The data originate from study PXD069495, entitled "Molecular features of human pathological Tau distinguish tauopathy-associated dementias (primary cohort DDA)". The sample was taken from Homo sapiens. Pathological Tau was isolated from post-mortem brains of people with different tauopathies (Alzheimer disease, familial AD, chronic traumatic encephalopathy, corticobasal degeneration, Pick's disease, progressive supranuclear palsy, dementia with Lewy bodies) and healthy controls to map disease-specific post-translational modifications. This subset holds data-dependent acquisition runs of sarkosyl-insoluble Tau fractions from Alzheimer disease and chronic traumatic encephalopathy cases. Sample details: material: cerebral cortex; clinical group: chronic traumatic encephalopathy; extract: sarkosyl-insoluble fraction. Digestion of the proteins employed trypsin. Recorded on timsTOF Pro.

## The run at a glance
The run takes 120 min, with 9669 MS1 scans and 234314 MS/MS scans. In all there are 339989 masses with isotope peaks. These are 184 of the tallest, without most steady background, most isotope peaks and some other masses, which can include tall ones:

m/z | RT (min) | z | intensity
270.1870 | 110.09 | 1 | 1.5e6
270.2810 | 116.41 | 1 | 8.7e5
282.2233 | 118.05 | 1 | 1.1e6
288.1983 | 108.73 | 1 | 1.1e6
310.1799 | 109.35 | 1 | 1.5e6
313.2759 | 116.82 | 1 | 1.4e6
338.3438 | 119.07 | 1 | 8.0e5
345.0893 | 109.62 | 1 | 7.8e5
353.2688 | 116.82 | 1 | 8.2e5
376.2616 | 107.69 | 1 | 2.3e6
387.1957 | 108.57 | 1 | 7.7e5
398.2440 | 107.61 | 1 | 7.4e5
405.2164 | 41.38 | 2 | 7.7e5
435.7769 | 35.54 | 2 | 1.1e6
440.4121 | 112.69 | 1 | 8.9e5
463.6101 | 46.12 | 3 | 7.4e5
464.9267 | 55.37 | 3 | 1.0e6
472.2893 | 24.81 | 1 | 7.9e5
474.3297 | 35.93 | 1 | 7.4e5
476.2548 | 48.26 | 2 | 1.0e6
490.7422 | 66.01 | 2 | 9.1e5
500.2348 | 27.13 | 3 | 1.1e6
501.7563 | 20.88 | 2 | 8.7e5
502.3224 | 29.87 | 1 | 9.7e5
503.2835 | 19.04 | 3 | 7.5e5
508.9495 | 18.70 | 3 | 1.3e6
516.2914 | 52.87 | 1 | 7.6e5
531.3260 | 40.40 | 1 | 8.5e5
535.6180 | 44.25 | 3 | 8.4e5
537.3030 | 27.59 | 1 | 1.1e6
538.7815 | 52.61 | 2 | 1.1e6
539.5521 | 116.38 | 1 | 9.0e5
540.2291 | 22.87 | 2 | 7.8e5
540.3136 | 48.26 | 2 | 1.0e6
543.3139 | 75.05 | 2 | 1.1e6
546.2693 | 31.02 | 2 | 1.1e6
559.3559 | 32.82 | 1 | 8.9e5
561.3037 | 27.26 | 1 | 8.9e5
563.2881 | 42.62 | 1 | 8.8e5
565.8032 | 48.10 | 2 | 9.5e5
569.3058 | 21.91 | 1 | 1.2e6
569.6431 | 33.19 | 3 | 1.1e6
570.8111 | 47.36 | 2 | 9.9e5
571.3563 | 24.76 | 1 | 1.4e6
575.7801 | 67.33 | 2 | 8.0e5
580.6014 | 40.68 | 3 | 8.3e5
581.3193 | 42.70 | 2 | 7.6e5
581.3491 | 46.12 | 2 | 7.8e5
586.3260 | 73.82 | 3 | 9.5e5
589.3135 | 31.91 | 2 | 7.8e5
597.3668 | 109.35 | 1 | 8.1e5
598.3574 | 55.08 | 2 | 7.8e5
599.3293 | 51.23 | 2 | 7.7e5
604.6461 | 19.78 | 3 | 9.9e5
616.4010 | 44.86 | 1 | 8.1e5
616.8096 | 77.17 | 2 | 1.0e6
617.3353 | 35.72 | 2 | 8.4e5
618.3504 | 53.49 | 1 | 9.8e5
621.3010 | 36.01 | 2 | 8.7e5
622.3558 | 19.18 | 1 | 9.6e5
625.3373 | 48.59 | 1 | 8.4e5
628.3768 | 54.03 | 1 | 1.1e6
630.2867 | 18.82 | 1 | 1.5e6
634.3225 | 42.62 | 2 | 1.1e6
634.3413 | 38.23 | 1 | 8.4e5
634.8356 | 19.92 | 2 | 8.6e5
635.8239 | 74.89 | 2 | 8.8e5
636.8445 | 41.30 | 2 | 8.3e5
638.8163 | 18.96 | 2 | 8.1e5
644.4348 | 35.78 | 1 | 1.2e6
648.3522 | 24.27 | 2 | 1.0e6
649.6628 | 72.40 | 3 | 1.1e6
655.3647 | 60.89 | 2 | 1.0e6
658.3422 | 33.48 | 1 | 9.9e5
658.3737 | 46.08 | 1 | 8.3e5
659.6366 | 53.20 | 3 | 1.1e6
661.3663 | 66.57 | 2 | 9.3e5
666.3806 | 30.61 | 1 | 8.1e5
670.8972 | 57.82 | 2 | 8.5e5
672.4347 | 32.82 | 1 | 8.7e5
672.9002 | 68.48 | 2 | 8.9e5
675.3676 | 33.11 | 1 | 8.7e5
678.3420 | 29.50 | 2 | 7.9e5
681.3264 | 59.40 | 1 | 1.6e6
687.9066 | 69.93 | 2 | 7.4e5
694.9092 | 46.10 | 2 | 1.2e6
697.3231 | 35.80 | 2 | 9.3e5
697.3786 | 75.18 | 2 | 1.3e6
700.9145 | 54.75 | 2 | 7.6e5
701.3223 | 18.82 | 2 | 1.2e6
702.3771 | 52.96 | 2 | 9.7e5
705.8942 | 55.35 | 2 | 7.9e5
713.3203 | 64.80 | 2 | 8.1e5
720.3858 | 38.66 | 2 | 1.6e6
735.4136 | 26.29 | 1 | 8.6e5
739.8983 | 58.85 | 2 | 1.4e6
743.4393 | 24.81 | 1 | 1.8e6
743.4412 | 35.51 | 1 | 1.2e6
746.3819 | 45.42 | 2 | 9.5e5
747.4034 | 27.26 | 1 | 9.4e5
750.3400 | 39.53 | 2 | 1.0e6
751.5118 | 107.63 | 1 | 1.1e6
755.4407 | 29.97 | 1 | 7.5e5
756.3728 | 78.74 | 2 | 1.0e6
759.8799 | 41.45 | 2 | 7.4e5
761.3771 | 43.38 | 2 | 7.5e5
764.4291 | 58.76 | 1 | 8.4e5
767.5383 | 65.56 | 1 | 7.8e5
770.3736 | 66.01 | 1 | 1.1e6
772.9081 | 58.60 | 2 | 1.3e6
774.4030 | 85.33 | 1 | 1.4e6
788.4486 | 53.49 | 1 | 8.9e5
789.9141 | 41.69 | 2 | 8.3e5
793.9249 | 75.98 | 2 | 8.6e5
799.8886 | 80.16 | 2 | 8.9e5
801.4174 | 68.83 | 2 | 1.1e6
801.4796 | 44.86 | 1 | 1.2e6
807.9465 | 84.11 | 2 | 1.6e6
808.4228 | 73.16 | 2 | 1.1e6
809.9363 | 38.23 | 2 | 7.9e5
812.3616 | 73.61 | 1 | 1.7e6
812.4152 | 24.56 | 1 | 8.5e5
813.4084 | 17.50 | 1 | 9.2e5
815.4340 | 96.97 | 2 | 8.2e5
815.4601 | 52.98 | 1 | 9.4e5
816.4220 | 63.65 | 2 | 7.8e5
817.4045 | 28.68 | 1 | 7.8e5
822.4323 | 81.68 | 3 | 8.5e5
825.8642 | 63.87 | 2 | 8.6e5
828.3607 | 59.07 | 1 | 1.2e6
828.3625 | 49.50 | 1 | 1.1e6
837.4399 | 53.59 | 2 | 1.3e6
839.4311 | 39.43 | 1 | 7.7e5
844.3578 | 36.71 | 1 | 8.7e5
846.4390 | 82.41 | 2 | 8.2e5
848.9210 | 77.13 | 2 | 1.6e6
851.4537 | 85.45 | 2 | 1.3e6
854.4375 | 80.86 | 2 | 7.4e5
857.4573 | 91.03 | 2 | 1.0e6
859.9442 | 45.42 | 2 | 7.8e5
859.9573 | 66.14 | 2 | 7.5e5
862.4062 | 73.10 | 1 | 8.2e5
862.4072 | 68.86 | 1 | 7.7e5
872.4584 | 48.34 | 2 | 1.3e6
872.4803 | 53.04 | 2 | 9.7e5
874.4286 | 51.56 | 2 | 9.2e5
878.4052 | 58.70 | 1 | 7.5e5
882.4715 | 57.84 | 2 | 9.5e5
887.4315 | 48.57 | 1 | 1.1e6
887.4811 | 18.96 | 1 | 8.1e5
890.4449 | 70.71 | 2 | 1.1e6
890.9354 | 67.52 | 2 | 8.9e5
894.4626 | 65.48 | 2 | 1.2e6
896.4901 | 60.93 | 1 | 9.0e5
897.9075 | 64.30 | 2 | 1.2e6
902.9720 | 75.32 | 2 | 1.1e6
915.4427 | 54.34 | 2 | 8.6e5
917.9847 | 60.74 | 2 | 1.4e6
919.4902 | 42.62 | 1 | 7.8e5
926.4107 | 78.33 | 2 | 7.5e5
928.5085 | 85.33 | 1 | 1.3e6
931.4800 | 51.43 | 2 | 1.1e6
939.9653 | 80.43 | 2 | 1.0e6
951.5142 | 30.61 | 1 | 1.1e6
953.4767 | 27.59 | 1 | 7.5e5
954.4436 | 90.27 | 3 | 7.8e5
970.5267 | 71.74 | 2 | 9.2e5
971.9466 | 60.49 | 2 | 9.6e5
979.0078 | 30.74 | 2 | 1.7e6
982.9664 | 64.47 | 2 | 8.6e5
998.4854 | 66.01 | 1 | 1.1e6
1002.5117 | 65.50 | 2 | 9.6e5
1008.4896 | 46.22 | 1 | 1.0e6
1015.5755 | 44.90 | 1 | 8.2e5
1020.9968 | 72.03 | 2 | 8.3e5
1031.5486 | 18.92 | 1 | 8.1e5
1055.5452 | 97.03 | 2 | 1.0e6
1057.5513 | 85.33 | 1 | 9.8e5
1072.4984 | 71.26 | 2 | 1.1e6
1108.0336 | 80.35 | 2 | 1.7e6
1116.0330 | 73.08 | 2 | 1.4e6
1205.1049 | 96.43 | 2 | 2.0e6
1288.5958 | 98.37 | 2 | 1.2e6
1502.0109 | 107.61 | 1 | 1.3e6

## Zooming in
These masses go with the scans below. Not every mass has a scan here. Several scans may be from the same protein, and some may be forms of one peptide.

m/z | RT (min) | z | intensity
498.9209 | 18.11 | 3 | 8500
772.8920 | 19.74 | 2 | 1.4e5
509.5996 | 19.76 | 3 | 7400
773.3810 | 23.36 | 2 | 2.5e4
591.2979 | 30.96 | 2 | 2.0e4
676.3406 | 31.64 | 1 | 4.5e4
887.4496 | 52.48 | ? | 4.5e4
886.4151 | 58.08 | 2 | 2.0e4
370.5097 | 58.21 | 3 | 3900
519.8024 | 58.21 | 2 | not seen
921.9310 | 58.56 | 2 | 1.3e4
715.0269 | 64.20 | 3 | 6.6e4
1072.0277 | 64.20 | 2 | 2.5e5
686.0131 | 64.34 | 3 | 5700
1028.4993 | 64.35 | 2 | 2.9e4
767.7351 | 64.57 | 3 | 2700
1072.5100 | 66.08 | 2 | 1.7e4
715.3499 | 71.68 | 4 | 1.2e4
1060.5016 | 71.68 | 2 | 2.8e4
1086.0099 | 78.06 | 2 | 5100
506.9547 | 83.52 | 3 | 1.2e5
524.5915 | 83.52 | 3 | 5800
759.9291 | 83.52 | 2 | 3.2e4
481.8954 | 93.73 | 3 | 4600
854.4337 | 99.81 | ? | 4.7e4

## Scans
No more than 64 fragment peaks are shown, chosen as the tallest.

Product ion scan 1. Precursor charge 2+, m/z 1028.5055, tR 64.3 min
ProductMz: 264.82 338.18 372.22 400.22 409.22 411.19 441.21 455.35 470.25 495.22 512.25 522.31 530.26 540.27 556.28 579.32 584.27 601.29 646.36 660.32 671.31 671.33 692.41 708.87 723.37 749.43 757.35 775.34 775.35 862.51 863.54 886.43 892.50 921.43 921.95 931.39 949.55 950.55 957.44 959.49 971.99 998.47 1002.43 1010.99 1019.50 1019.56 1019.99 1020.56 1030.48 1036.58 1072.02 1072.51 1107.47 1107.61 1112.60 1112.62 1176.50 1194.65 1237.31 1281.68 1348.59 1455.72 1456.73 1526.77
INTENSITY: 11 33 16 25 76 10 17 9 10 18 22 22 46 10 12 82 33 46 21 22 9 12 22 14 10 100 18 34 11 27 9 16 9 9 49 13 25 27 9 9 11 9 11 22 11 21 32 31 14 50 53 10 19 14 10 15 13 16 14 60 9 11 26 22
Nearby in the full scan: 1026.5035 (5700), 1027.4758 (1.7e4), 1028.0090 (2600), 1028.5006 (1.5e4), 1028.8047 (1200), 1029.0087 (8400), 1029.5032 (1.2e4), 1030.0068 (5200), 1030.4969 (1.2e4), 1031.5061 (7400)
Interpretation: NVASSAAC[Propionamide]SSASSLGLGLAYR
Confidence: 0.99
Other contenders: n/a
Ions assigned:
  338.18 y2
  409.22 y3
  441.21 b5-H2O
  512.25 b6-H2O
  522.31 y4
  530.26 b6
  579.32 y5
  584.27 b7-NH3
  601.29 b7
  692.41 y6
  749.43 y7
  775.34 b8
  862.51 y8
  886.43 y18++
  921.95 y19++
  931.39 b10-H2O
  949.55 y9
  950.55 y9 isotope
  1002.43 b11-H2O
  1019.50 precursor-H2O++
  1019.56 y10-NH3
  1019.99 precursor-NH3++
  1036.58 y10
  1107.47 b12
  1107.61 y11
  1176.50 b13-H2O
  1194.65 y12
  1281.68 y13
  1455.72 y14
  1526.77 y15

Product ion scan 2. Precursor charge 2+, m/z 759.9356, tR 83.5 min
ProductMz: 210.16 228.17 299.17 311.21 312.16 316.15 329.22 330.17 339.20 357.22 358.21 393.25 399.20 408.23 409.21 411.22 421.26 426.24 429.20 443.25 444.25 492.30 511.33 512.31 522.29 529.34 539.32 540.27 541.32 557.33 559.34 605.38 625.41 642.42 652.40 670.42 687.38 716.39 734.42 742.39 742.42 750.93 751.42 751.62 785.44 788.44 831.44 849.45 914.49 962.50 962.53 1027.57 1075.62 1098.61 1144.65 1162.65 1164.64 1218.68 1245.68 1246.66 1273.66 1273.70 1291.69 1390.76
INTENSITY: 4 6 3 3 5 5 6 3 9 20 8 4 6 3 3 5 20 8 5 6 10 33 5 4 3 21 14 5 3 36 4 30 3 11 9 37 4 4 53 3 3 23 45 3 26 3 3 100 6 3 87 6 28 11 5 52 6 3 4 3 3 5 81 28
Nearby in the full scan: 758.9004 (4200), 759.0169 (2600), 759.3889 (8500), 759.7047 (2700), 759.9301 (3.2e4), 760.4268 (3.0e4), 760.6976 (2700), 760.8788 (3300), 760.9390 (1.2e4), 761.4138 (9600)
Interpretation: KVESLLDELAFVR
Confidence: 0.99
Other contenders: n/a
Ions assigned:
  210.16 b2-H2O
  228.17 b2
  312.16 int(ESL-H2O)
  316.15 int(VES)
  329.22 a3
  330.17 int(ESL)
  339.20 b3-H2O
  357.22 b3
  421.26 y3
  426.24 b4-H2O
  443.25 int(ESLL)
  444.25 b4
  492.30 y4
  529.34 a5
  539.32 b5-H2O
  557.33 b5
  605.38 y5
  642.42 a6
  652.40 b6-H2O
  670.42 b6
  734.42 y6
  750.93 precursor-H2O++
  751.42 precursor-NH3++
  785.44 b7
  831.44 y7-H2O
  849.45 y7
  914.49 b8
  962.53 y8
  1027.57 b9
  1075.62 y9
  1098.61 b10
  1144.65 y10-H2O
  1162.65 y10
  1245.68 b11
  1273.66 y11-H2O
  1291.69 y11
  1390.76 y12

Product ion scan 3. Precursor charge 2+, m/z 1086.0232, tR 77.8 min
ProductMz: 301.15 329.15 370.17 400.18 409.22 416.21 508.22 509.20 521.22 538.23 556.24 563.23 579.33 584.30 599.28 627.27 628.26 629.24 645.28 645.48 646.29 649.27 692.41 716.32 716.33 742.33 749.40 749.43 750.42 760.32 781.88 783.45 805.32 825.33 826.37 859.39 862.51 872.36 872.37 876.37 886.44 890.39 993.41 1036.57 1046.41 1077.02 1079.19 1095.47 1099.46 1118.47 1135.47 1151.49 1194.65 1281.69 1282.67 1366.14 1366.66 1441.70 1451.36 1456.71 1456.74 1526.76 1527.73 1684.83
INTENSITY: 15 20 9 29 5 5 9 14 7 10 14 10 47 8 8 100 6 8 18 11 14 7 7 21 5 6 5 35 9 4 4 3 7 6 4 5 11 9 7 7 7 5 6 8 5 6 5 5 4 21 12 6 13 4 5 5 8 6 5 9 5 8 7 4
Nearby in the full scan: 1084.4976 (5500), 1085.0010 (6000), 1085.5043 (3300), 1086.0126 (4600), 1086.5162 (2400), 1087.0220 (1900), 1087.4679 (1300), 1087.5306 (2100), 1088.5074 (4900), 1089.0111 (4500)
Against scan 1, this peptide measures about 115.04 Da heavier. Recurring here: that scan's y6, y7, y8, y10, y12, y13, y15 and y18++. Shifted by that mass: scan 1's b7 to 716.32 (b8 here).
Interpretation: [Formyl]-SNVASSAAC[Propionamide]SSASSLGLGLAYR
Confidence: 0.90
Other contenders: n/a
Ions assigned:
  301.15 a3
  329.15 b3
  400.18 b4
  409.22 y3
  556.24 b6-H2O
  579.33 y5
  627.27 b7-H2O
  628.26 b7-NH3
  645.28 b7
  692.41 y6
  716.32 b8
  749.43 y7
  862.51 y8
  872.36 b9-H2O
  886.44 y18++
  1036.57 y10
  1046.41 b11-H2O
  1077.02 precursor-H2O++
  1135.47 b12
  1194.65 y12
  1281.69 y13
  1526.76 y15
  1684.83 y17

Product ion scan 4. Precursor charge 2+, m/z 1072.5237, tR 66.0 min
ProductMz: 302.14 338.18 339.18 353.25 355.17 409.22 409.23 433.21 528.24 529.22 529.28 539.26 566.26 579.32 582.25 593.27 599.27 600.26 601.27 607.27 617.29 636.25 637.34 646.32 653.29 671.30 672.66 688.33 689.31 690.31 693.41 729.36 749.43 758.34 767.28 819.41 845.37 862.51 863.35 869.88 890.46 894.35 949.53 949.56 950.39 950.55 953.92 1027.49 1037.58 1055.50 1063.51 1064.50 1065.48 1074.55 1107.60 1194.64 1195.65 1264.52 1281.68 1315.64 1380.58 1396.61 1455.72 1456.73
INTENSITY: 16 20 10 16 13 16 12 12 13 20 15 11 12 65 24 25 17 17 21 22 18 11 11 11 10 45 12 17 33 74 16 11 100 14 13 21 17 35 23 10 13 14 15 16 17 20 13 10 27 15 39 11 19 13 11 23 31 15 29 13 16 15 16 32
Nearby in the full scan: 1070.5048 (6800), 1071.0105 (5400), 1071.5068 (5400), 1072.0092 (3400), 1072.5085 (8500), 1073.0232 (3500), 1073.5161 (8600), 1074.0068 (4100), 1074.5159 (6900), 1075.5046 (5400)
Against scan 3, the neutral mass is about 27.00 Da lighter. Recurring here: scan 3's y3, y5, y7, y8, y12 and y13. Moved by the same mass: that scan's b8 to 689.31.
Interpretation: SN[Deamidated]VASSAAC[Propionamide]SSASSLGLGLAYR
Confidence: 0.90
Other contenders: n/a
Ions assigned:
  302.14 b3
  338.18 y2
  355.17 b4-H2O
  409.22 y3
  529.22 b6-H2O
  579.32 y5
  600.26 b7-H2O
  671.30 b8-H2O
  689.31 b8
  749.43 y7
  862.51 y8
  863.35 b9
  949.56 y9
  950.39 b10
  1063.51 precursor-H2O++
  1107.60 y11
  1194.64 y12
  1195.65 y12 isotope
  1264.52 b14-H2O
  1281.68 y13
  1455.72 y14

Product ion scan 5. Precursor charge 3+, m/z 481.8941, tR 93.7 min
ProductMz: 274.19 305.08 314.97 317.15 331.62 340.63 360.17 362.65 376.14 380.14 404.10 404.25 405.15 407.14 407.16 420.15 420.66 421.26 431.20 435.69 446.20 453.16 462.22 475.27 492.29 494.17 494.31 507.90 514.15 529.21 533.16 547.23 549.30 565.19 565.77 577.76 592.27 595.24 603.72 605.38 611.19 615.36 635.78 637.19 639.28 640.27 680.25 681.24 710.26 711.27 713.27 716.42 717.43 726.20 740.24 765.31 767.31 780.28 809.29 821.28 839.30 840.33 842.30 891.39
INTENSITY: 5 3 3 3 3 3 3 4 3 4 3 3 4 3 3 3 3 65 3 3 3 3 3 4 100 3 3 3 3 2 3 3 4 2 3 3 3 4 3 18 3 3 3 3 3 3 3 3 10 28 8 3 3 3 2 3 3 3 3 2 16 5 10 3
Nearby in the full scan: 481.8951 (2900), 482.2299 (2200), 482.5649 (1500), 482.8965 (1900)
Compared with scan 2, the neutral mass is about 75.20 Da lighter. Shared peaks include that scan's y3, y4 and y5. Moved by the same mass: that scan's b8 to 839.30 (b7 here).
Interpretation: VESLLDELAFVR with an iron(III) ion in place of three protons (+52.911 Da); the site is not settled
Confidence: 0.90
Other contenders: n/a
Ions assigned:
  274.19 y2
  421.26 y3
  475.27 y4-NH3
  492.29 y4
  595.24 b5
  605.38 y5
  710.26 b6
  716.42 y6-H2O
  821.28 b7-H2O
  839.30 b7

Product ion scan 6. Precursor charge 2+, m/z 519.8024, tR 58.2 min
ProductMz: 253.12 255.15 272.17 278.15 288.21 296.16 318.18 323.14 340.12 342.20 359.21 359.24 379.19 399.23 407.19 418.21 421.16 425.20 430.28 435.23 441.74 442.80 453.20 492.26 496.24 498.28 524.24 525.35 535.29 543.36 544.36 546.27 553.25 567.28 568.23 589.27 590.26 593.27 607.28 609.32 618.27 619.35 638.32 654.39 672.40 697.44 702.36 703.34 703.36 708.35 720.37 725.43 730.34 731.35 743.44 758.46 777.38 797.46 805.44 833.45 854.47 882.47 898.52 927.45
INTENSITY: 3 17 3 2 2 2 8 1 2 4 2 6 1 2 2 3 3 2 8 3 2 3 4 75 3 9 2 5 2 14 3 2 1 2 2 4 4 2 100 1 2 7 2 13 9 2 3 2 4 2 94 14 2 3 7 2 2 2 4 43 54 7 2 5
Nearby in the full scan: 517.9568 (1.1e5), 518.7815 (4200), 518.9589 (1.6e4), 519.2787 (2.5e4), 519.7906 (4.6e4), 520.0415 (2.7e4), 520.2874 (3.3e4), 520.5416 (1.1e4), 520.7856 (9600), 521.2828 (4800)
Interpretation: ALE[Dehydrated]AELAALR
Confidence: 0.80
Other contenders: ALEAE[Dehydrated]LAALR (0.10)
The peaks do not settle the modification site.
Ions assigned (first sequence):
  278.15 b3-H2O
  288.21 y2
  296.16 b3
  359.24 y3
  425.20 int(LE[Dehydrated]AE)
  430.28 y4
  496.24 b5
  543.36 y5
  609.32 b6
  654.39 y6-H2O
  672.40 y6
  725.43 y7-H2O
  743.44 y7
  854.47 y8

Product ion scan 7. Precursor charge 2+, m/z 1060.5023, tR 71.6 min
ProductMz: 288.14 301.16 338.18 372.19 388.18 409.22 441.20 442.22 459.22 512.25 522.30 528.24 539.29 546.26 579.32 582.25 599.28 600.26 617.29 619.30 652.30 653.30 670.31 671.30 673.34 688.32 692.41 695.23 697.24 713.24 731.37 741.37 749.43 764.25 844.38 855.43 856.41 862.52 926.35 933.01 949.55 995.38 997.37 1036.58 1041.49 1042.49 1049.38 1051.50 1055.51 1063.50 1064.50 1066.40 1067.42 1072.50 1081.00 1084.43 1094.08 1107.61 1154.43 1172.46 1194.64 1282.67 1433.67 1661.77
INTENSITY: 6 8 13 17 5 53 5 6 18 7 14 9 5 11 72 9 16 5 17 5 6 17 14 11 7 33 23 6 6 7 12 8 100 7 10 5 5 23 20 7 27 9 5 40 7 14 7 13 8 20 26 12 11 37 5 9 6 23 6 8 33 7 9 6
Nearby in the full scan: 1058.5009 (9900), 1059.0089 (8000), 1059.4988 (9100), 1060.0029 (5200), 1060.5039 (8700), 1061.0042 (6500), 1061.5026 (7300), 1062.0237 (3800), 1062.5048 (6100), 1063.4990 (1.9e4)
Compared with scan 4, this peptide measures about 24.04 Da lighter. The peaks in common include that scan's y2, y3, y5, y7, y8, y9, y11 and y12. Moved by the same mass: that scan's b10 to 926.35.
Interpretation: SNVASSAAC[Trioxidation]SSASSLGLGLAYR
Confidence: 0.90
Other contenders: n/a
Ions assigned:
  301.16 b3
  338.18 y2
  372.19 b4
  409.22 y3
  441.20 b5-H2O
  459.22 b5
  522.30 y4
  528.24 b6-H2O
  546.26 b6
  579.32 y5
  599.28 b7-H2O
  600.26 b7-NH3
  617.29 b7
  670.31 b8-H2O
  671.30 b8-NH3
  688.32 b8
  692.41 y6
  749.43 y7
  862.52 y8
  926.35 b10
  949.55 y9
  995.38 b11-H2O
  1036.58 y10
  1051.50 precursor-H2O++
  1066.40 b12-H2O
  1084.43 b12
  1107.61 y11
  1154.43 b13-NH3
  1194.64 y12
  1661.77 y17

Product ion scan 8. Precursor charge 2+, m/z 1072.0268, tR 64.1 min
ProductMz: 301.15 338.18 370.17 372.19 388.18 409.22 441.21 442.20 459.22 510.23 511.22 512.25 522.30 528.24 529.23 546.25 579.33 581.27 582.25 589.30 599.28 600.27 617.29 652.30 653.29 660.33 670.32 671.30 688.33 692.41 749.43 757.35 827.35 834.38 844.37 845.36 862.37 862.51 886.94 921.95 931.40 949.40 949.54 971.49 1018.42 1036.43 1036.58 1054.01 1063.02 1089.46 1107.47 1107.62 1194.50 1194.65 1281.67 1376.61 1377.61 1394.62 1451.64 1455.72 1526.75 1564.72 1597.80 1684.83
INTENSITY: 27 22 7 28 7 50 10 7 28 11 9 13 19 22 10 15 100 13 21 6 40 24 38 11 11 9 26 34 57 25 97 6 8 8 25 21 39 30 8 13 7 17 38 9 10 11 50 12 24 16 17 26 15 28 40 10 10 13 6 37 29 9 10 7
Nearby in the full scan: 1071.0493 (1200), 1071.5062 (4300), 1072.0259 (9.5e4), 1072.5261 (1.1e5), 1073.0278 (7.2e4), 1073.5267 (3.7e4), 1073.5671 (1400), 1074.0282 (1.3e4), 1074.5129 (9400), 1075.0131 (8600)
Relative to scan 4, the neutral mass is about 0.99 Da lighter. Recurring here: that scan's y5, y7, y8, y9, y11, y12, y13 and y14. Shifted by that mass: that scan's b3 to 301.15, b8 to 688.33, b9 to 862.37, b10 to 949.40.
Interpretation: SNVASSAAC[Propionamide]SSASSLGLGLAYR
Confidence: 0.99
Other contenders: n/a
Ions assigned:
  301.15 b3
  338.18 y2
  372.19 b4
  409.22 y3
  441.21 b5-H2O
  442.20 b5-NH3
  459.22 b5
  522.30 y4
  528.24 b6-H2O
  529.23 b6-NH3
  546.25 b6
  579.33 y5
  589.30 a7
  599.28 b7-H2O
  617.29 b7
  660.33 a8
  670.32 b8-H2O
  671.30 b8-NH3
  688.33 b8
  692.41 y6
  749.43 y7
  834.38 a9
  844.37 b9-H2O
  862.37 b9
  862.51 y8
  921.95 y19++
  931.40 b10-H2O
  949.40 b10
  949.54 y9
  971.49 y20++
  1018.42 b11-H2O
  1036.43 b11
  1036.58 y10
  1063.02 precursor-H2O++
  1089.46 b12-H2O
  1107.47 b12
  1107.62 y11
  1194.50 b13
  1194.65 y12
  1281.67 y13
  1376.61 b15-H2O
  1377.61 b15-NH3
  1394.62 b15
  1451.64 b16
  1455.72 y14
  1526.75 y15
  1564.72 b17
  1597.80 y16
  1684.83 y17

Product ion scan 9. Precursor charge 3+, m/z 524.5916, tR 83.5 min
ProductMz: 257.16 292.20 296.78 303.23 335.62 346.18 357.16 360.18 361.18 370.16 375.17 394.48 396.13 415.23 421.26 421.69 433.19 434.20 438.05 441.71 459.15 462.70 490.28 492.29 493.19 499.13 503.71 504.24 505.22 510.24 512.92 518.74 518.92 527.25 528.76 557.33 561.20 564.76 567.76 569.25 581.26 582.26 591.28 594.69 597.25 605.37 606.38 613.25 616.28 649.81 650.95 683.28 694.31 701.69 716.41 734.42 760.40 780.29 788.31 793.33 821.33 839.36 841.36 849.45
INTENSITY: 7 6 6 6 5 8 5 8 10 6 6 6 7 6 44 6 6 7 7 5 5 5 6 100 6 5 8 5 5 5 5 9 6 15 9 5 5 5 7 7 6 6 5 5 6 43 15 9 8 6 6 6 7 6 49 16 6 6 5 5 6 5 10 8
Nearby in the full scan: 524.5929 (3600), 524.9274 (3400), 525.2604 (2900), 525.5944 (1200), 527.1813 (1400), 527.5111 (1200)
Relative to scan 2, this peptide measures about 52.90 Da heavier. Recurring here: scan 2's b5, y3, y4, y5 and y6.
Interpretation: KVESLLDELAFVR, carrying an iron(III) ion in place of three protons (+52.911 Da) at an undetermined site
Confidence: 0.90
Other contenders: n/a
Ions assigned:
  257.16 y2-NH3
  421.26 y3
  492.29 y4
  518.92 precursor-NH3+++
  557.33 b5
  564.76 y9++
  605.37 y5
  716.41 y6-H2O
  734.42 y6
  821.33 b7-NH3

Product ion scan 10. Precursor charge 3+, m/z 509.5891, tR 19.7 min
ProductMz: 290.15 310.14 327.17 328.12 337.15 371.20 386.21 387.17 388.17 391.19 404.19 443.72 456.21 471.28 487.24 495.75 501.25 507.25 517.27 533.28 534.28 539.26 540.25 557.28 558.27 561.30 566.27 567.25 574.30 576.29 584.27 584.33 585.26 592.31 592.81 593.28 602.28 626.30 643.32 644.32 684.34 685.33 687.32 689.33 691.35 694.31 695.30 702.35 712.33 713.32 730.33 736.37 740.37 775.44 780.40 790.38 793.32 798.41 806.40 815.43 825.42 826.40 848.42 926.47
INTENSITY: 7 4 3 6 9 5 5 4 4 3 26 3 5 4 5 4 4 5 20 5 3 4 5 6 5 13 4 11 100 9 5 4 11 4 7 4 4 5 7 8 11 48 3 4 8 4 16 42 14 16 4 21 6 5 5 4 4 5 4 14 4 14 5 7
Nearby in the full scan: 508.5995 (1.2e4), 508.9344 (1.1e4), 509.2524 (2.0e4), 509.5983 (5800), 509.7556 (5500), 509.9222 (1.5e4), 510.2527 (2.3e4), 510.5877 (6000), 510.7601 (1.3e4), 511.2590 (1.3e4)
Interpretation: TNEKE[Dehydrated]QLQGLNDR
Confidence: 0.40
Other contenders: T[Dehydrated]NEKEQLQGLNDR (0.30); TNE[Dehydrated]KEQLQGLNDR (0.15)
The peaks do not settle the modification site.
Ions assigned (first sequence):
  290.15 y2
  328.12 b3-NH3
  387.17 y3-NH3
  404.19 y3
  456.21 b4-NH3
  517.27 y4
  566.27 b5-H2O
  567.25 b5-NH3
  574.30 y5
  584.27 b5
  684.34 y6-H2O
  685.33 y6-NH3
  694.31 b6-H2O
  695.30 b6-NH3
  702.35 y6
  712.33 b6
  798.41 y7-NH3
  815.43 y7
  825.42 b7
  926.47 y8-NH3

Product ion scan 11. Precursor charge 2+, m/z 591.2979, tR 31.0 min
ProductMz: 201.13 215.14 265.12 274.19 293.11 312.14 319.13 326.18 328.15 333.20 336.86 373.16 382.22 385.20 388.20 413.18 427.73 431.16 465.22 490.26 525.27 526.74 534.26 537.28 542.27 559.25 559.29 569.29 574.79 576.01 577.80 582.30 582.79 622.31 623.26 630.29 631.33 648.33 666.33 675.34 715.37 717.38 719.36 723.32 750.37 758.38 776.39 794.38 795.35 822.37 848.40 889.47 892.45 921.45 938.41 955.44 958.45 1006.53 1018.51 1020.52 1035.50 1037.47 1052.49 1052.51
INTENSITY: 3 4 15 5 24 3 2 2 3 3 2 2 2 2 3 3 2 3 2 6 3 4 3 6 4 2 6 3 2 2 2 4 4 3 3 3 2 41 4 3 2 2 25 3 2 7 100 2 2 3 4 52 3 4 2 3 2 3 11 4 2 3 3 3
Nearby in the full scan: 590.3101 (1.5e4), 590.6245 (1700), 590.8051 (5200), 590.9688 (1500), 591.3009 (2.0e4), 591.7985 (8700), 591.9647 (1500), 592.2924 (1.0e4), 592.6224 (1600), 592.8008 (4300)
Interpretation: YEIGAGTSEVR
Confidence: 0.99
Other contenders: n/a
Ions assigned:
  265.12 a2
  274.19 y2
  293.11 b2
  490.26 y4
  534.26 b5
  582.30 precursor-H2O++
  582.79 precursor-NH3++
  648.33 y6
  719.36 y7
  758.38 y8-H2O
  776.39 y8
  889.47 y9
  1018.51 y10

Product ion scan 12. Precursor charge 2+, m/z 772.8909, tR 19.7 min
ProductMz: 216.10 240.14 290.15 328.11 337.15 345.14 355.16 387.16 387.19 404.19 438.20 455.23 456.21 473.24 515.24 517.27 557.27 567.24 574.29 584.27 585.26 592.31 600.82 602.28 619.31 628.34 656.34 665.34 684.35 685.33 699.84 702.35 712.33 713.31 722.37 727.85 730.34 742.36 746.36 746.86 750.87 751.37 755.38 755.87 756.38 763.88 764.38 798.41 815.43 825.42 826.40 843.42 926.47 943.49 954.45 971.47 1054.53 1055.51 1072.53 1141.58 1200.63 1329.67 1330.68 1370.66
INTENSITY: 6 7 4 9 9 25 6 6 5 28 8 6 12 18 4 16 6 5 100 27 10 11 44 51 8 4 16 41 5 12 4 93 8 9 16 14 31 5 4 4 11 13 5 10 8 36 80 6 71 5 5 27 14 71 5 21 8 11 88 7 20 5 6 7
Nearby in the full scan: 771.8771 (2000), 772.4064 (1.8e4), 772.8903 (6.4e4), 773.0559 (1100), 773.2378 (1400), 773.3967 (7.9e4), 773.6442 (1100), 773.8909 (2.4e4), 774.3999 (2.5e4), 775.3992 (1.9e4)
Interpretation: TNEKEQLQGLNDR
Confidence: 0.99
Other contenders: n/a
Ions assigned:
  216.10 b2
  290.15 y2
  328.11 b3-NH3
  345.14 b3
  387.16 y3-NH3
  387.19 int(EKE)
  404.19 y3
  455.23 b4-H2O
  456.21 b4-NH3
  473.24 b4
  515.24 int(EKEQ)
  517.27 y4
  557.27 y5-NH3
  574.29 y5
  584.27 b5-H2O
  592.31 y10-NH3++
  600.82 y10++
  602.28 b5
  619.31 b11-H2O++
  656.34 y11-H2O++
  665.34 y11++
  684.35 y6-H2O
  685.33 y6-NH3
  702.35 y6
  712.33 b6-H2O
  713.31 b6-NH3
  722.37 y12++
  730.34 b6
  763.88 precursor-H2O++
  764.38 precursor-NH3++
  798.41 y7-NH3
  815.43 y7
  825.42 b7-H2O
  826.40 b7-NH3
  843.42 b7
  926.47 y8-NH3
  943.49 y8
  954.45 b8-NH3
  971.47 b8
  1054.53 y9-H2O
  1055.51 y9-NH3
  1072.53 y9
  1141.58 b10
  1200.63 y10
  1329.67 y11
  1330.68 y11 isotope
  1370.66 b12

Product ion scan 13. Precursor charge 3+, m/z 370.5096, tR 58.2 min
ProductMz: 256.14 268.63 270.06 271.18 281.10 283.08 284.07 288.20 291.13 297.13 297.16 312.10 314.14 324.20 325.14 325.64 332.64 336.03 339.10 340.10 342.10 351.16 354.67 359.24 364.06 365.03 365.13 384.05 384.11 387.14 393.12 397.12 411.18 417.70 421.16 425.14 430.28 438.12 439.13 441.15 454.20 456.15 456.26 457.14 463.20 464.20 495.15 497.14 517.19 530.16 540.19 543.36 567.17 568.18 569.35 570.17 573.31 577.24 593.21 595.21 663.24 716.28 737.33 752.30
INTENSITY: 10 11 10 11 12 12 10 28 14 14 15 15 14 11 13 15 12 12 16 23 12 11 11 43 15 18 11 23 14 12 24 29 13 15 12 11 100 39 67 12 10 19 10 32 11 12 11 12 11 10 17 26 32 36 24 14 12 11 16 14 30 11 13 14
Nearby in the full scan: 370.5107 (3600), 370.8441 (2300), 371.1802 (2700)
Interpretation: ALEAELAALR plus an iron(III) ion in place of three protons (+52.911 Da), site not determined
Confidence: 0.90
Other contenders: n/a
Ions assigned:
  271.18 y2-NH3
  288.20 y2
  359.24 y3
  430.28 y4
  438.12 b4
  463.20 y8++
  543.36 y5

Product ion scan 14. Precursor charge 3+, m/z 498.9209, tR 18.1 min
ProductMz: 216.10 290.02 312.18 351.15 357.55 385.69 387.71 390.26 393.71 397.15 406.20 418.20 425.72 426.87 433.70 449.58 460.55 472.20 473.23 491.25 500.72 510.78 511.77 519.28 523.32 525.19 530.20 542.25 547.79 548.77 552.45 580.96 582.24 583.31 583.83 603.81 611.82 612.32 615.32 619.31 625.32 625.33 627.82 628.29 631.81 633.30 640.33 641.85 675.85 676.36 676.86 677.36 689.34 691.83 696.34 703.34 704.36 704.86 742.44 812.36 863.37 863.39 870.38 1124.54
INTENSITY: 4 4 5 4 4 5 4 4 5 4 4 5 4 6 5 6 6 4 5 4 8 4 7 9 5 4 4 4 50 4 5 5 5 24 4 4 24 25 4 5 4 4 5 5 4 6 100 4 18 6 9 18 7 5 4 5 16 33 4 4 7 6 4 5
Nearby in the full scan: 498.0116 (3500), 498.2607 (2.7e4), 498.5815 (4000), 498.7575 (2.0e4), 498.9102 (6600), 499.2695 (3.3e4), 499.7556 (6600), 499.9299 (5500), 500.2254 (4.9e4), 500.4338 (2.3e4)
Interpretation: SGAGGAGGFRSQSLSR
Confidence: 0.99
Other contenders: n/a
Ions assigned:
  216.10 b3
  519.28 y9++
  547.79 y10++
  583.31 y11++
  611.82 y12++
  612.32 y12++ isotope
  631.81 y13-NH3++
  640.33 y13++
  675.85 y14++
  677.36 y6
  704.36 y15++

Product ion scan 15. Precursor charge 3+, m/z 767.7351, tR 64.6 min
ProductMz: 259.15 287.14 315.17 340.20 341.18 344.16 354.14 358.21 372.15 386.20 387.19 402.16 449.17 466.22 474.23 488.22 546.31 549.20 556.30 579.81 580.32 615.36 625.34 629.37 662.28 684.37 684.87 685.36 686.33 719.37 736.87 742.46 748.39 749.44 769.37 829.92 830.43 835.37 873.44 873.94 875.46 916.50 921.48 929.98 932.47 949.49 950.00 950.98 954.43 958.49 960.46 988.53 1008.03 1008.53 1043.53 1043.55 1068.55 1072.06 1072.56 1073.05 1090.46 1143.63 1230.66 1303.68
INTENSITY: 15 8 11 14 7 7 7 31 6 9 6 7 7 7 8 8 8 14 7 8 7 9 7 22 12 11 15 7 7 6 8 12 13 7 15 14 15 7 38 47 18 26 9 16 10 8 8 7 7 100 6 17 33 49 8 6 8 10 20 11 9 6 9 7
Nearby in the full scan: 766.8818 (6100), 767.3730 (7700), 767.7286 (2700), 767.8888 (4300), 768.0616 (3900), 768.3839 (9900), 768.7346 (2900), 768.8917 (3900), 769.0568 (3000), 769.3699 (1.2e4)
Interpretation: ASGAVGLSYGAHSNLC[Propionamide]INQLVR
Confidence: 0.99
Other contenders: n/a
Ions assigned:
  287.14 b4
  315.17 int(SNL)
  358.21 a5
  386.20 b5
  556.30 b7
  625.34 b8-H2O
  629.37 y5
  684.37 y11++
  684.87 y11++ isotope
  742.46 y6
  748.39 y13++
  829.92 y14++
  873.44 y15++
  873.94 y15++ isotope
  916.50 y7
  921.48 y16-NH3++
  929.98 y16++
  949.49 y17-H2O++
  958.49 y17++
  1008.03 y18++
  1008.53 y18++ isotope
  1043.55 y19++
  1072.06 y20++
  1072.56 y20++ isotope
  1143.63 y9
  1230.66 y10

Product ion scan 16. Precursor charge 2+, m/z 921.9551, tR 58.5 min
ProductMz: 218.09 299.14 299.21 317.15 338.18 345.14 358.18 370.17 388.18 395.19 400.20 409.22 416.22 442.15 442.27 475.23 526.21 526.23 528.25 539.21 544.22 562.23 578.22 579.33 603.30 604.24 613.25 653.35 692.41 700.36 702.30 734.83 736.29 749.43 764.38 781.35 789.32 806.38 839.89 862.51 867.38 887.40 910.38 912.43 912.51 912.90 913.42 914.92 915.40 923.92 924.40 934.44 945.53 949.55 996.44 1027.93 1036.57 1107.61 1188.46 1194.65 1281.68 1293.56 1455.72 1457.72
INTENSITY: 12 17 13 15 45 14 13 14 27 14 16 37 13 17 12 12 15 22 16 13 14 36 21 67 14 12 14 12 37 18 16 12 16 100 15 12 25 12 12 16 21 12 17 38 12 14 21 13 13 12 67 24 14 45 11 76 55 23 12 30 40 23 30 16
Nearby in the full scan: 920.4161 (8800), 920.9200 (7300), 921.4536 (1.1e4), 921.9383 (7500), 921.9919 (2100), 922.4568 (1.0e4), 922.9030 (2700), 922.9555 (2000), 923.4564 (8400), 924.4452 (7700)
Relative to scan 1, this peptide measures about 213.10 Da lighter. Shared peaks include that scan's y7, y8, y9, y10, y11, y12, y13 and y14. Shifted by that mass: scan 1's b7 to 388.18 (b5 here), b8 to 562.23 (b6 here).
Interpretation: ASSAAC[Propionamide]SSASSLGLGLAYR
Confidence: 0.99
Other contenders: n/a
Ions assigned:
  299.14 b4-H2O
  317.15 b4
  338.18 y2
  370.17 b5-H2O
  388.18 b5
  409.22 y3
  544.22 b6-H2O
  562.23 b6
  579.33 y5
  692.41 y6
  736.29 b8
  749.43 y7
  789.32 b9-H2O
  862.51 y8
  949.55 y9
  1036.57 y10
  1107.61 y11
  1194.65 y12
  1281.68 y13
  1455.72 y14

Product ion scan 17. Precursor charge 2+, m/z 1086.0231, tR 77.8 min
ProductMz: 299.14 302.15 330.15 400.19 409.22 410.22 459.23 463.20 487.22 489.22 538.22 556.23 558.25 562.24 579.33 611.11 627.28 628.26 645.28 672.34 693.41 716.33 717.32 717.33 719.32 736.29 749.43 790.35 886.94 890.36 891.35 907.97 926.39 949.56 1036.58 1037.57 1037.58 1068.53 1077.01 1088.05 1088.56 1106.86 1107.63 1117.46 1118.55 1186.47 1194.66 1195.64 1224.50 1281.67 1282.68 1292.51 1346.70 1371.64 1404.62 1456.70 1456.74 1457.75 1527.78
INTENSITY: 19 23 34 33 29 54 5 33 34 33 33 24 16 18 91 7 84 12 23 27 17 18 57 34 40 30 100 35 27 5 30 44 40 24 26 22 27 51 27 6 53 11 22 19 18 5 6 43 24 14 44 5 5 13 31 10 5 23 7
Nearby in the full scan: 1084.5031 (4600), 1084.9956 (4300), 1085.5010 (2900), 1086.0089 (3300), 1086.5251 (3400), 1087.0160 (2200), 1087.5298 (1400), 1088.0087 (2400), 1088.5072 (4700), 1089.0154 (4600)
The same precursor as scan 3 and at about the same time. Recurring here: that scan's b7, b8, y3, y5, y7, y10, y12 and y13.
Interpretation: [Formyl]-SNVASSAAC[Propionamide]SSASSLGLGLAYR
Confidence: 0.60
Other contenders: S[Formyl]NVASSAAC[Propionamide]SSASSLGLGLAYR (0.10); SNVASS[Formyl]AAC[Propionamide]SSASSLGLGLAYR (0.05)
The peaks do not settle the modification site.
Ions assigned (first sequence):
  400.19 b4
  409.22 y3
  487.22 b5
  556.23 b6-H2O
  579.33 y5
  627.28 b7-H2O
  628.26 b7-NH3
  645.28 b7
  716.33 b8
  749.43 y7
  890.36 b9
  949.56 y9
  1036.58 y10
  1037.58 y10 isotope
  1077.01 precursor-H2O++
  1107.63 y11
  1117.46 b12-H2O
  1194.66 y12
  1281.67 y13
  1292.51 b14-NH3
  1404.62 b15-H2O

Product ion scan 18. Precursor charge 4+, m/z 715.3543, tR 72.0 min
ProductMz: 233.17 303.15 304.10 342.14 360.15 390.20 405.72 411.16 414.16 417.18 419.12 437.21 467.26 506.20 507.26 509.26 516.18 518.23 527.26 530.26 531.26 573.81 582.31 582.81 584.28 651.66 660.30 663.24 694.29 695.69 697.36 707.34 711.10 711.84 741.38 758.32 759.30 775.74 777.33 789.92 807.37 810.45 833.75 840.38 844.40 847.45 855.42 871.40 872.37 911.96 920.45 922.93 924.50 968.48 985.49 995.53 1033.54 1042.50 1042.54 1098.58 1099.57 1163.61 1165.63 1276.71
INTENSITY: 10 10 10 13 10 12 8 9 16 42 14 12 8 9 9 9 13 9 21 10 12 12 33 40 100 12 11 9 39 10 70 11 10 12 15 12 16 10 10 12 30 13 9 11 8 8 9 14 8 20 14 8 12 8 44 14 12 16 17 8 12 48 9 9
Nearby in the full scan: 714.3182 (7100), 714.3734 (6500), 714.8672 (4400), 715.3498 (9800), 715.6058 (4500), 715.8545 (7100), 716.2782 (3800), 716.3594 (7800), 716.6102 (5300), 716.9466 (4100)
Interpretation: GSNTC[Propionamide]ELIFEDC[Propionamide]KIPAANILGHENK
Confidence: 0.99
Other contenders: n/a
Ions assigned:
  303.15 int(C[Propionamide]K)
  342.14 b4-H2O
  360.15 b4
  390.20 y3
  405.72 y7++
  417.18 int(C[Propionamide]EL)
  419.12 int(EDC[Propionamide])
  437.21 int(LGHE)
  467.26 int(PAANI)
  516.18 b5-H2O
  527.26 y4
  530.26 int(C[Propionamide]ELI)
  531.26 int(DC[Propionamide]KI)
  582.31 y11++
  582.81 y11++ isotope
  584.28 y5
  663.24 b6
  697.36 y6
  711.10 precursor-NH3++++
  758.32 b7-H2O
  759.30 b7-NH3
  775.74 y20+++
  789.92 y14++
  810.45 y7
  833.75 y21+++
  847.45 y15++
  871.40 b8-H2O
  872.37 b8-NH3
  911.96 y16++
  924.50 y8
  985.49 y17++
  995.53 y9
  1033.54 y18-NH3++
  1098.58 y19++
  1163.61 y11
  1276.71 y12

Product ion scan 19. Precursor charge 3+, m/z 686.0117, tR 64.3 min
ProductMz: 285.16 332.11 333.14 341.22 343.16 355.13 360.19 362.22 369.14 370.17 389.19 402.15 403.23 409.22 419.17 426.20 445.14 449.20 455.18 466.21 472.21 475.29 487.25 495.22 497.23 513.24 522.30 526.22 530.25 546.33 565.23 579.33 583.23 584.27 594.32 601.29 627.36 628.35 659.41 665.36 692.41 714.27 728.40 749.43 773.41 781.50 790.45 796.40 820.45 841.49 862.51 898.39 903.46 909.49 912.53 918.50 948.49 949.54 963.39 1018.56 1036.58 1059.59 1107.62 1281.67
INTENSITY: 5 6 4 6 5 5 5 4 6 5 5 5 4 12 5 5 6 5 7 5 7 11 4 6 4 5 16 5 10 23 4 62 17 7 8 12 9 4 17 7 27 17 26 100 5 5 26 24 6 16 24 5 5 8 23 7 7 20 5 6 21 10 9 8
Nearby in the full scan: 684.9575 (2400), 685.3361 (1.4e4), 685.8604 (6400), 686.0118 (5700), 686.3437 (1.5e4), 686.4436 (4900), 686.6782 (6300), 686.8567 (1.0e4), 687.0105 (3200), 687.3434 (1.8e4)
The same neutral mass as scan 1, at another charge and at about the same time. Recurring here: that scan's y5, y6, y7, y8, y9, y10, y11 and y13.
Interpretation: NVASSAAC[Propionamide]SSASSLGLGLAYR
Confidence: 0.99
Other contenders: n/a
Ions assigned:
  285.16 b3
  333.14 int(SSAS)
  409.22 y3
  522.30 y4
  530.25 b6
  579.33 y5
  584.27 b7-NH3
  601.29 b7
  692.41 y6
  749.43 y7
  862.51 y8
  949.54 y9
  1018.56 y10-H2O
  1036.58 y10
  1107.62 y11
  1281.67 y13

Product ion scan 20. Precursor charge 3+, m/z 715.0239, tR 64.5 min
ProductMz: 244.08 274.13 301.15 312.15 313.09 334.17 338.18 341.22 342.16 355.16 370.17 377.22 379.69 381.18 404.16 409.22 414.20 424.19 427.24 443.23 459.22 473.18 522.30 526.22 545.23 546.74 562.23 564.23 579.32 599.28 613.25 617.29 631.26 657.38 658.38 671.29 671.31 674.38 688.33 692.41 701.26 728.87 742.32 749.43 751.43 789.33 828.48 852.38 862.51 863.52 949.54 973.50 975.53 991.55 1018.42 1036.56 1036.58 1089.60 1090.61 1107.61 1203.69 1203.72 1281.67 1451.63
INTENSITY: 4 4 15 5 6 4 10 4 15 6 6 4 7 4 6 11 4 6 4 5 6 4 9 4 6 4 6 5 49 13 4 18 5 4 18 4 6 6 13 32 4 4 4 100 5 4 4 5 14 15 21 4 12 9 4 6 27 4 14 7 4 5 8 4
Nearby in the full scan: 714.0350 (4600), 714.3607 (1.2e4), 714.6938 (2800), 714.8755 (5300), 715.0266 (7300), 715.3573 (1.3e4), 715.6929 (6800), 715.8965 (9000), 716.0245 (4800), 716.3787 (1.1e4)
Same neutral mass as scan 8, in a different charge state and at about the same time. The peaks in common include that scan's y5, y6, y7, y8, y9, y10, y11 and y13.
Interpretation: SNVASSAAC[Propionamide]SSASSLGLGLAYR
Confidence: 0.99
Other contenders: n/a
Ions assigned:
  301.15 b3
  338.18 y2
  341.22 int(LGLG)
  355.16 b4-NH3
  409.22 y3
  459.22 b5
  522.30 y4
  579.32 y5
  599.28 b7-H2O
  617.29 b7
  671.31 b8-NH3
  688.33 b8
  692.41 y6
  749.43 y7
  862.51 y8
  863.52 y8 isotope
  949.54 y9
  1018.42 b11-H2O
  1036.58 y10
  1089.60 y11-H2O
  1107.61 y11
  1281.67 y13
  1451.63 b16

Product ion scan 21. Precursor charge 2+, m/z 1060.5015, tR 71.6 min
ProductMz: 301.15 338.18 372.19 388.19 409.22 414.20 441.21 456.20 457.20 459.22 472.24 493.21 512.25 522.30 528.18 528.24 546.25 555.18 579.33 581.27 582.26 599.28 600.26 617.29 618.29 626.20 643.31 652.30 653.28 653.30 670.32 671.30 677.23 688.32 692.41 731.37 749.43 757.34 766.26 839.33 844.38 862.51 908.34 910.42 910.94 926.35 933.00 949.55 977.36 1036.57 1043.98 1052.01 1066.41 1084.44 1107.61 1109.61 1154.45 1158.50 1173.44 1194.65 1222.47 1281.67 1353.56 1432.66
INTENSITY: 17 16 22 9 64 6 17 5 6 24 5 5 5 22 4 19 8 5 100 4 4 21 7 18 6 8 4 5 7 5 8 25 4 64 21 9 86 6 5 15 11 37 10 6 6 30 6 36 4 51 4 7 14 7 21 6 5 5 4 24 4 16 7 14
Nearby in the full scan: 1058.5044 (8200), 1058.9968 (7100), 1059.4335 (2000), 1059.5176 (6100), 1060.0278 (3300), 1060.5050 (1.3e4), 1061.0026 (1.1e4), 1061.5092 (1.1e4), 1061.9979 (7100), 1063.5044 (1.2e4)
Same precursor as scan 7 and at about the same time. Recurring here: scan 7's y5, y6, y7, y8, y9, y10, y11 and y12.
Interpretation: SNVASSAAC[Trioxidation]SSASSLGLGLAYR
Confidence: 0.90
Other contenders: n/a
Ions assigned:
  301.15 b3
  338.18 y2
  372.19 b4
  409.22 y3
  441.21 b5-H2O
  459.22 b5
  522.30 y4
  528.24 b6-H2O
  546.25 b6
  579.33 y5
  599.28 b7-H2O
  600.26 b7-NH3
  617.29 b7
  670.32 b8-H2O
  671.30 b8-NH3
  688.32 b8
  692.41 y6
  749.43 y7
  839.33 b9
  862.51 y8
  908.34 b10-H2O
  910.42 y19++
  926.35 b10
  949.55 y9
  1036.57 y10
  1066.41 b12-H2O
  1107.61 y11
  1194.65 y12
  1281.67 y13
  1353.56 b15-H2O
  1432.66 y14

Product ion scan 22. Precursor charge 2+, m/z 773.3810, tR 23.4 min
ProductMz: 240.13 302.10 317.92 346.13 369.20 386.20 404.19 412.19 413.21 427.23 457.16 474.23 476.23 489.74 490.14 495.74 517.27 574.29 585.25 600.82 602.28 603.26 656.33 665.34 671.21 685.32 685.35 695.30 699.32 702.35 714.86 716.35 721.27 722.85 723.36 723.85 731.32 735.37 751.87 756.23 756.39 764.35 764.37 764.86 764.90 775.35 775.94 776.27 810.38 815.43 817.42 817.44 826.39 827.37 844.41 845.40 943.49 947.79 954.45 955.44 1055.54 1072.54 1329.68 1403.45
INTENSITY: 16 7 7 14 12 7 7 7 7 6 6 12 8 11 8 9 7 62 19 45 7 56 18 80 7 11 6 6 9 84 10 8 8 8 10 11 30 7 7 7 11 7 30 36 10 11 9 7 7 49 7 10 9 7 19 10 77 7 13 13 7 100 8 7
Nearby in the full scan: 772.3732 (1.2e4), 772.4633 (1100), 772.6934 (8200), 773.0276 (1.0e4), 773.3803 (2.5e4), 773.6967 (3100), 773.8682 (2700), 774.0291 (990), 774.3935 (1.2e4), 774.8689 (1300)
Relative to scan 12, the neutral mass is about 0.98 Da heavier. Shared peaks include scan 12's y5, y6, y7, y8, y9, y10++, y11 and y11++. Moved by the same mass: scan 12's b3 to 346.13, b4 to 474.23, b5 to 603.26, b6 to 731.32, b7 to 844.41.
Interpretation: TN[Deamidated]EKEQLQGLNDR
Confidence: 0.99
Other contenders: n/a
Ions assigned:
  346.13 b3
  386.20 int(KEQ)
  404.19 y3
  427.23 int(QLQG)
  474.23 b4
  517.27 y4
  574.29 y5
  585.25 b5-H2O
  600.82 y10++
  603.26 b5
  656.33 y11-H2O++
  665.34 y11++
  685.32 y6-NH3
  702.35 y6
  722.85 y12++
  723.36 y12++ isotope
  723.85 y12++ 2nd isotope
  731.32 b6
  764.37 precursor-H2O++
  764.86 precursor-NH3++
  815.43 y7
  826.39 b7-H2O
  827.37 b7-NH3
  844.41 b7
  943.49 y8
  954.45 b8-H2O
  955.44 b8-NH3
  1072.54 y9
  1329.68 y11

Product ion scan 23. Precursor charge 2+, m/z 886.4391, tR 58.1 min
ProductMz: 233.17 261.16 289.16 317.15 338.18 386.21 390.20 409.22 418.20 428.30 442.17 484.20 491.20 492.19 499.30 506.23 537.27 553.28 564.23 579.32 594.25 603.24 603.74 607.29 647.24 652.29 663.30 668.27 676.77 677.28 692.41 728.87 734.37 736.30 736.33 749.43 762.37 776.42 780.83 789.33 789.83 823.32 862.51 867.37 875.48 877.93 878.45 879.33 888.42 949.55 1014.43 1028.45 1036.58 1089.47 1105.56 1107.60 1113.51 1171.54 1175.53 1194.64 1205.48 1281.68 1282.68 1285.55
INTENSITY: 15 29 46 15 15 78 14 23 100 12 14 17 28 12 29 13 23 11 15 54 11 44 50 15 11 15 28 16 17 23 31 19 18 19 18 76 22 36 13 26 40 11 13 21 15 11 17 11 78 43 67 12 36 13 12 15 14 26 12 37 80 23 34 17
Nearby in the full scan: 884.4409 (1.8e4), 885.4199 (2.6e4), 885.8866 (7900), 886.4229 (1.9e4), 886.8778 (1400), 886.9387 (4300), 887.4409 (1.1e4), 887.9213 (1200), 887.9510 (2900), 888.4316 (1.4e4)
Against scan 16, this peptide measures about 71.03 Da lighter. Recurring here: that scan's y6, y7, y8, y9, y10, y11, y12 and y13. Shifted by that mass: that scan's b5 to 317.15 (b4 here), b6 to 491.20 (b5 here).
Interpretation: SSAAC[Propionamide]SSASSLGLGLAYR
Confidence: 0.99
Other contenders: n/a
Ions assigned:
  317.15 b4
  338.18 y2
  409.22 y3
  491.20 b5
  579.32 y5
  647.24 b7-H2O
  692.41 y6
  736.30 b8
  749.43 y7
  823.32 b9
  862.51 y8
  877.93 precursor-NH3++
  949.55 y9
  1036.58 y10
  1107.60 y11
  1175.53 b13-H2O
  1194.64 y12
  1281.68 y13
  1282.68 y13 isotope

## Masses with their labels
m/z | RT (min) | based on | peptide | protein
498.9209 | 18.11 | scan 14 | SGAGGAGGFRSQSLSR | INA
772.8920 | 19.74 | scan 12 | TNEKEQLQGLNDR | INA
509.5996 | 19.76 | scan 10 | TNEKE[Dehydrated]QLQGLNDR (site uncertain) | INA
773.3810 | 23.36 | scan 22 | TN[Deamidated]EKEQLQGLNDR | INA
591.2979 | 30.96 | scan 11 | YEIGAGTSEVR | IVD
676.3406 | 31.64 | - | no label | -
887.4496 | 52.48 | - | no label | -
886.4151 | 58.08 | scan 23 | SSAAC[Propionamide]SSASSLGLGLAYR | INA
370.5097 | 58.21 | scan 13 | ALEAELAALR with an iron(III) ion in place of three protons (+52.911 Da); the site is not settled | INA
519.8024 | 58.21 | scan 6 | ALE[Dehydrated]AELAALR (site uncertain) | INA
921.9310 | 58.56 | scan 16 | ASSAAC[Propionamide]SSASSLGLGLAYR | INA
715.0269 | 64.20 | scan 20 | SNVASSAAC[Propionamide]SSASSLGLGLAYR | INA
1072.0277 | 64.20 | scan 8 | SNVASSAAC[Propionamide]SSASSLGLGLAYR | INA
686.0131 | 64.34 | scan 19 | NVASSAAC[Propionamide]SSASSLGLGLAYR | INA
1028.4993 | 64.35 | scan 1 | NVASSAAC[Propionamide]SSASSLGLGLAYR | INA
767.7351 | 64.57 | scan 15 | ASGAVGLSYGAHSNLC[Propionamide]INQLVR | IVD
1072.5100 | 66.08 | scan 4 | SN[Deamidated]VASSAAC[Propionamide]SSASSLGLGLAYR | INA
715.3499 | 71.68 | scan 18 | GSNTC[Propionamide]ELIFEDC[Propionamide]KIPAANILGHENK | IVD
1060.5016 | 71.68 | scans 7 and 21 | SNVASSAAC[Trioxidation]SSASSLGLGLAYR | INA
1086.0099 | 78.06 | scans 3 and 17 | [Formyl]-SNVASSAAC[Propionamide]SSASSLGLGLAYR | INA
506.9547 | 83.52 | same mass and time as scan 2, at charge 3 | KVESLLDELAFVR | INA
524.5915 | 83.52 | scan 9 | KVESLLDELAFVR with an iron(III) ion in place of three protons (+52.911 Da); the site is not settled | INA
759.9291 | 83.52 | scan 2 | KVESLLDELAFVR | INA
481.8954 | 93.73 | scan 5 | VESLLDELAFVR, carrying an iron(III) ion in place of three protons (+52.911 Da) at an undetermined site | INA
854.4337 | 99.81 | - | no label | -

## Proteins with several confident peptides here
- Scans 1, 2, 3, 4, 5, 6, 7, 8, 9, 10, 12, 13, 14, 16, 19, 20, 21, 22 and 23: 9 peptides of Alpha-internexin (INA, Q16352). These scans cover residues 30-67, 92-104, 121-130 and 216-228 of its 499 residues. Scan 17 may belong here too.
- Scans 11, 15 and 18: 3 peptides of Isovaleryl-CoA dehydrogenase, mitochondrial (IVD, P26440). These scans cover residues 121-142, 250-274 and 403-413 of its 426 residues.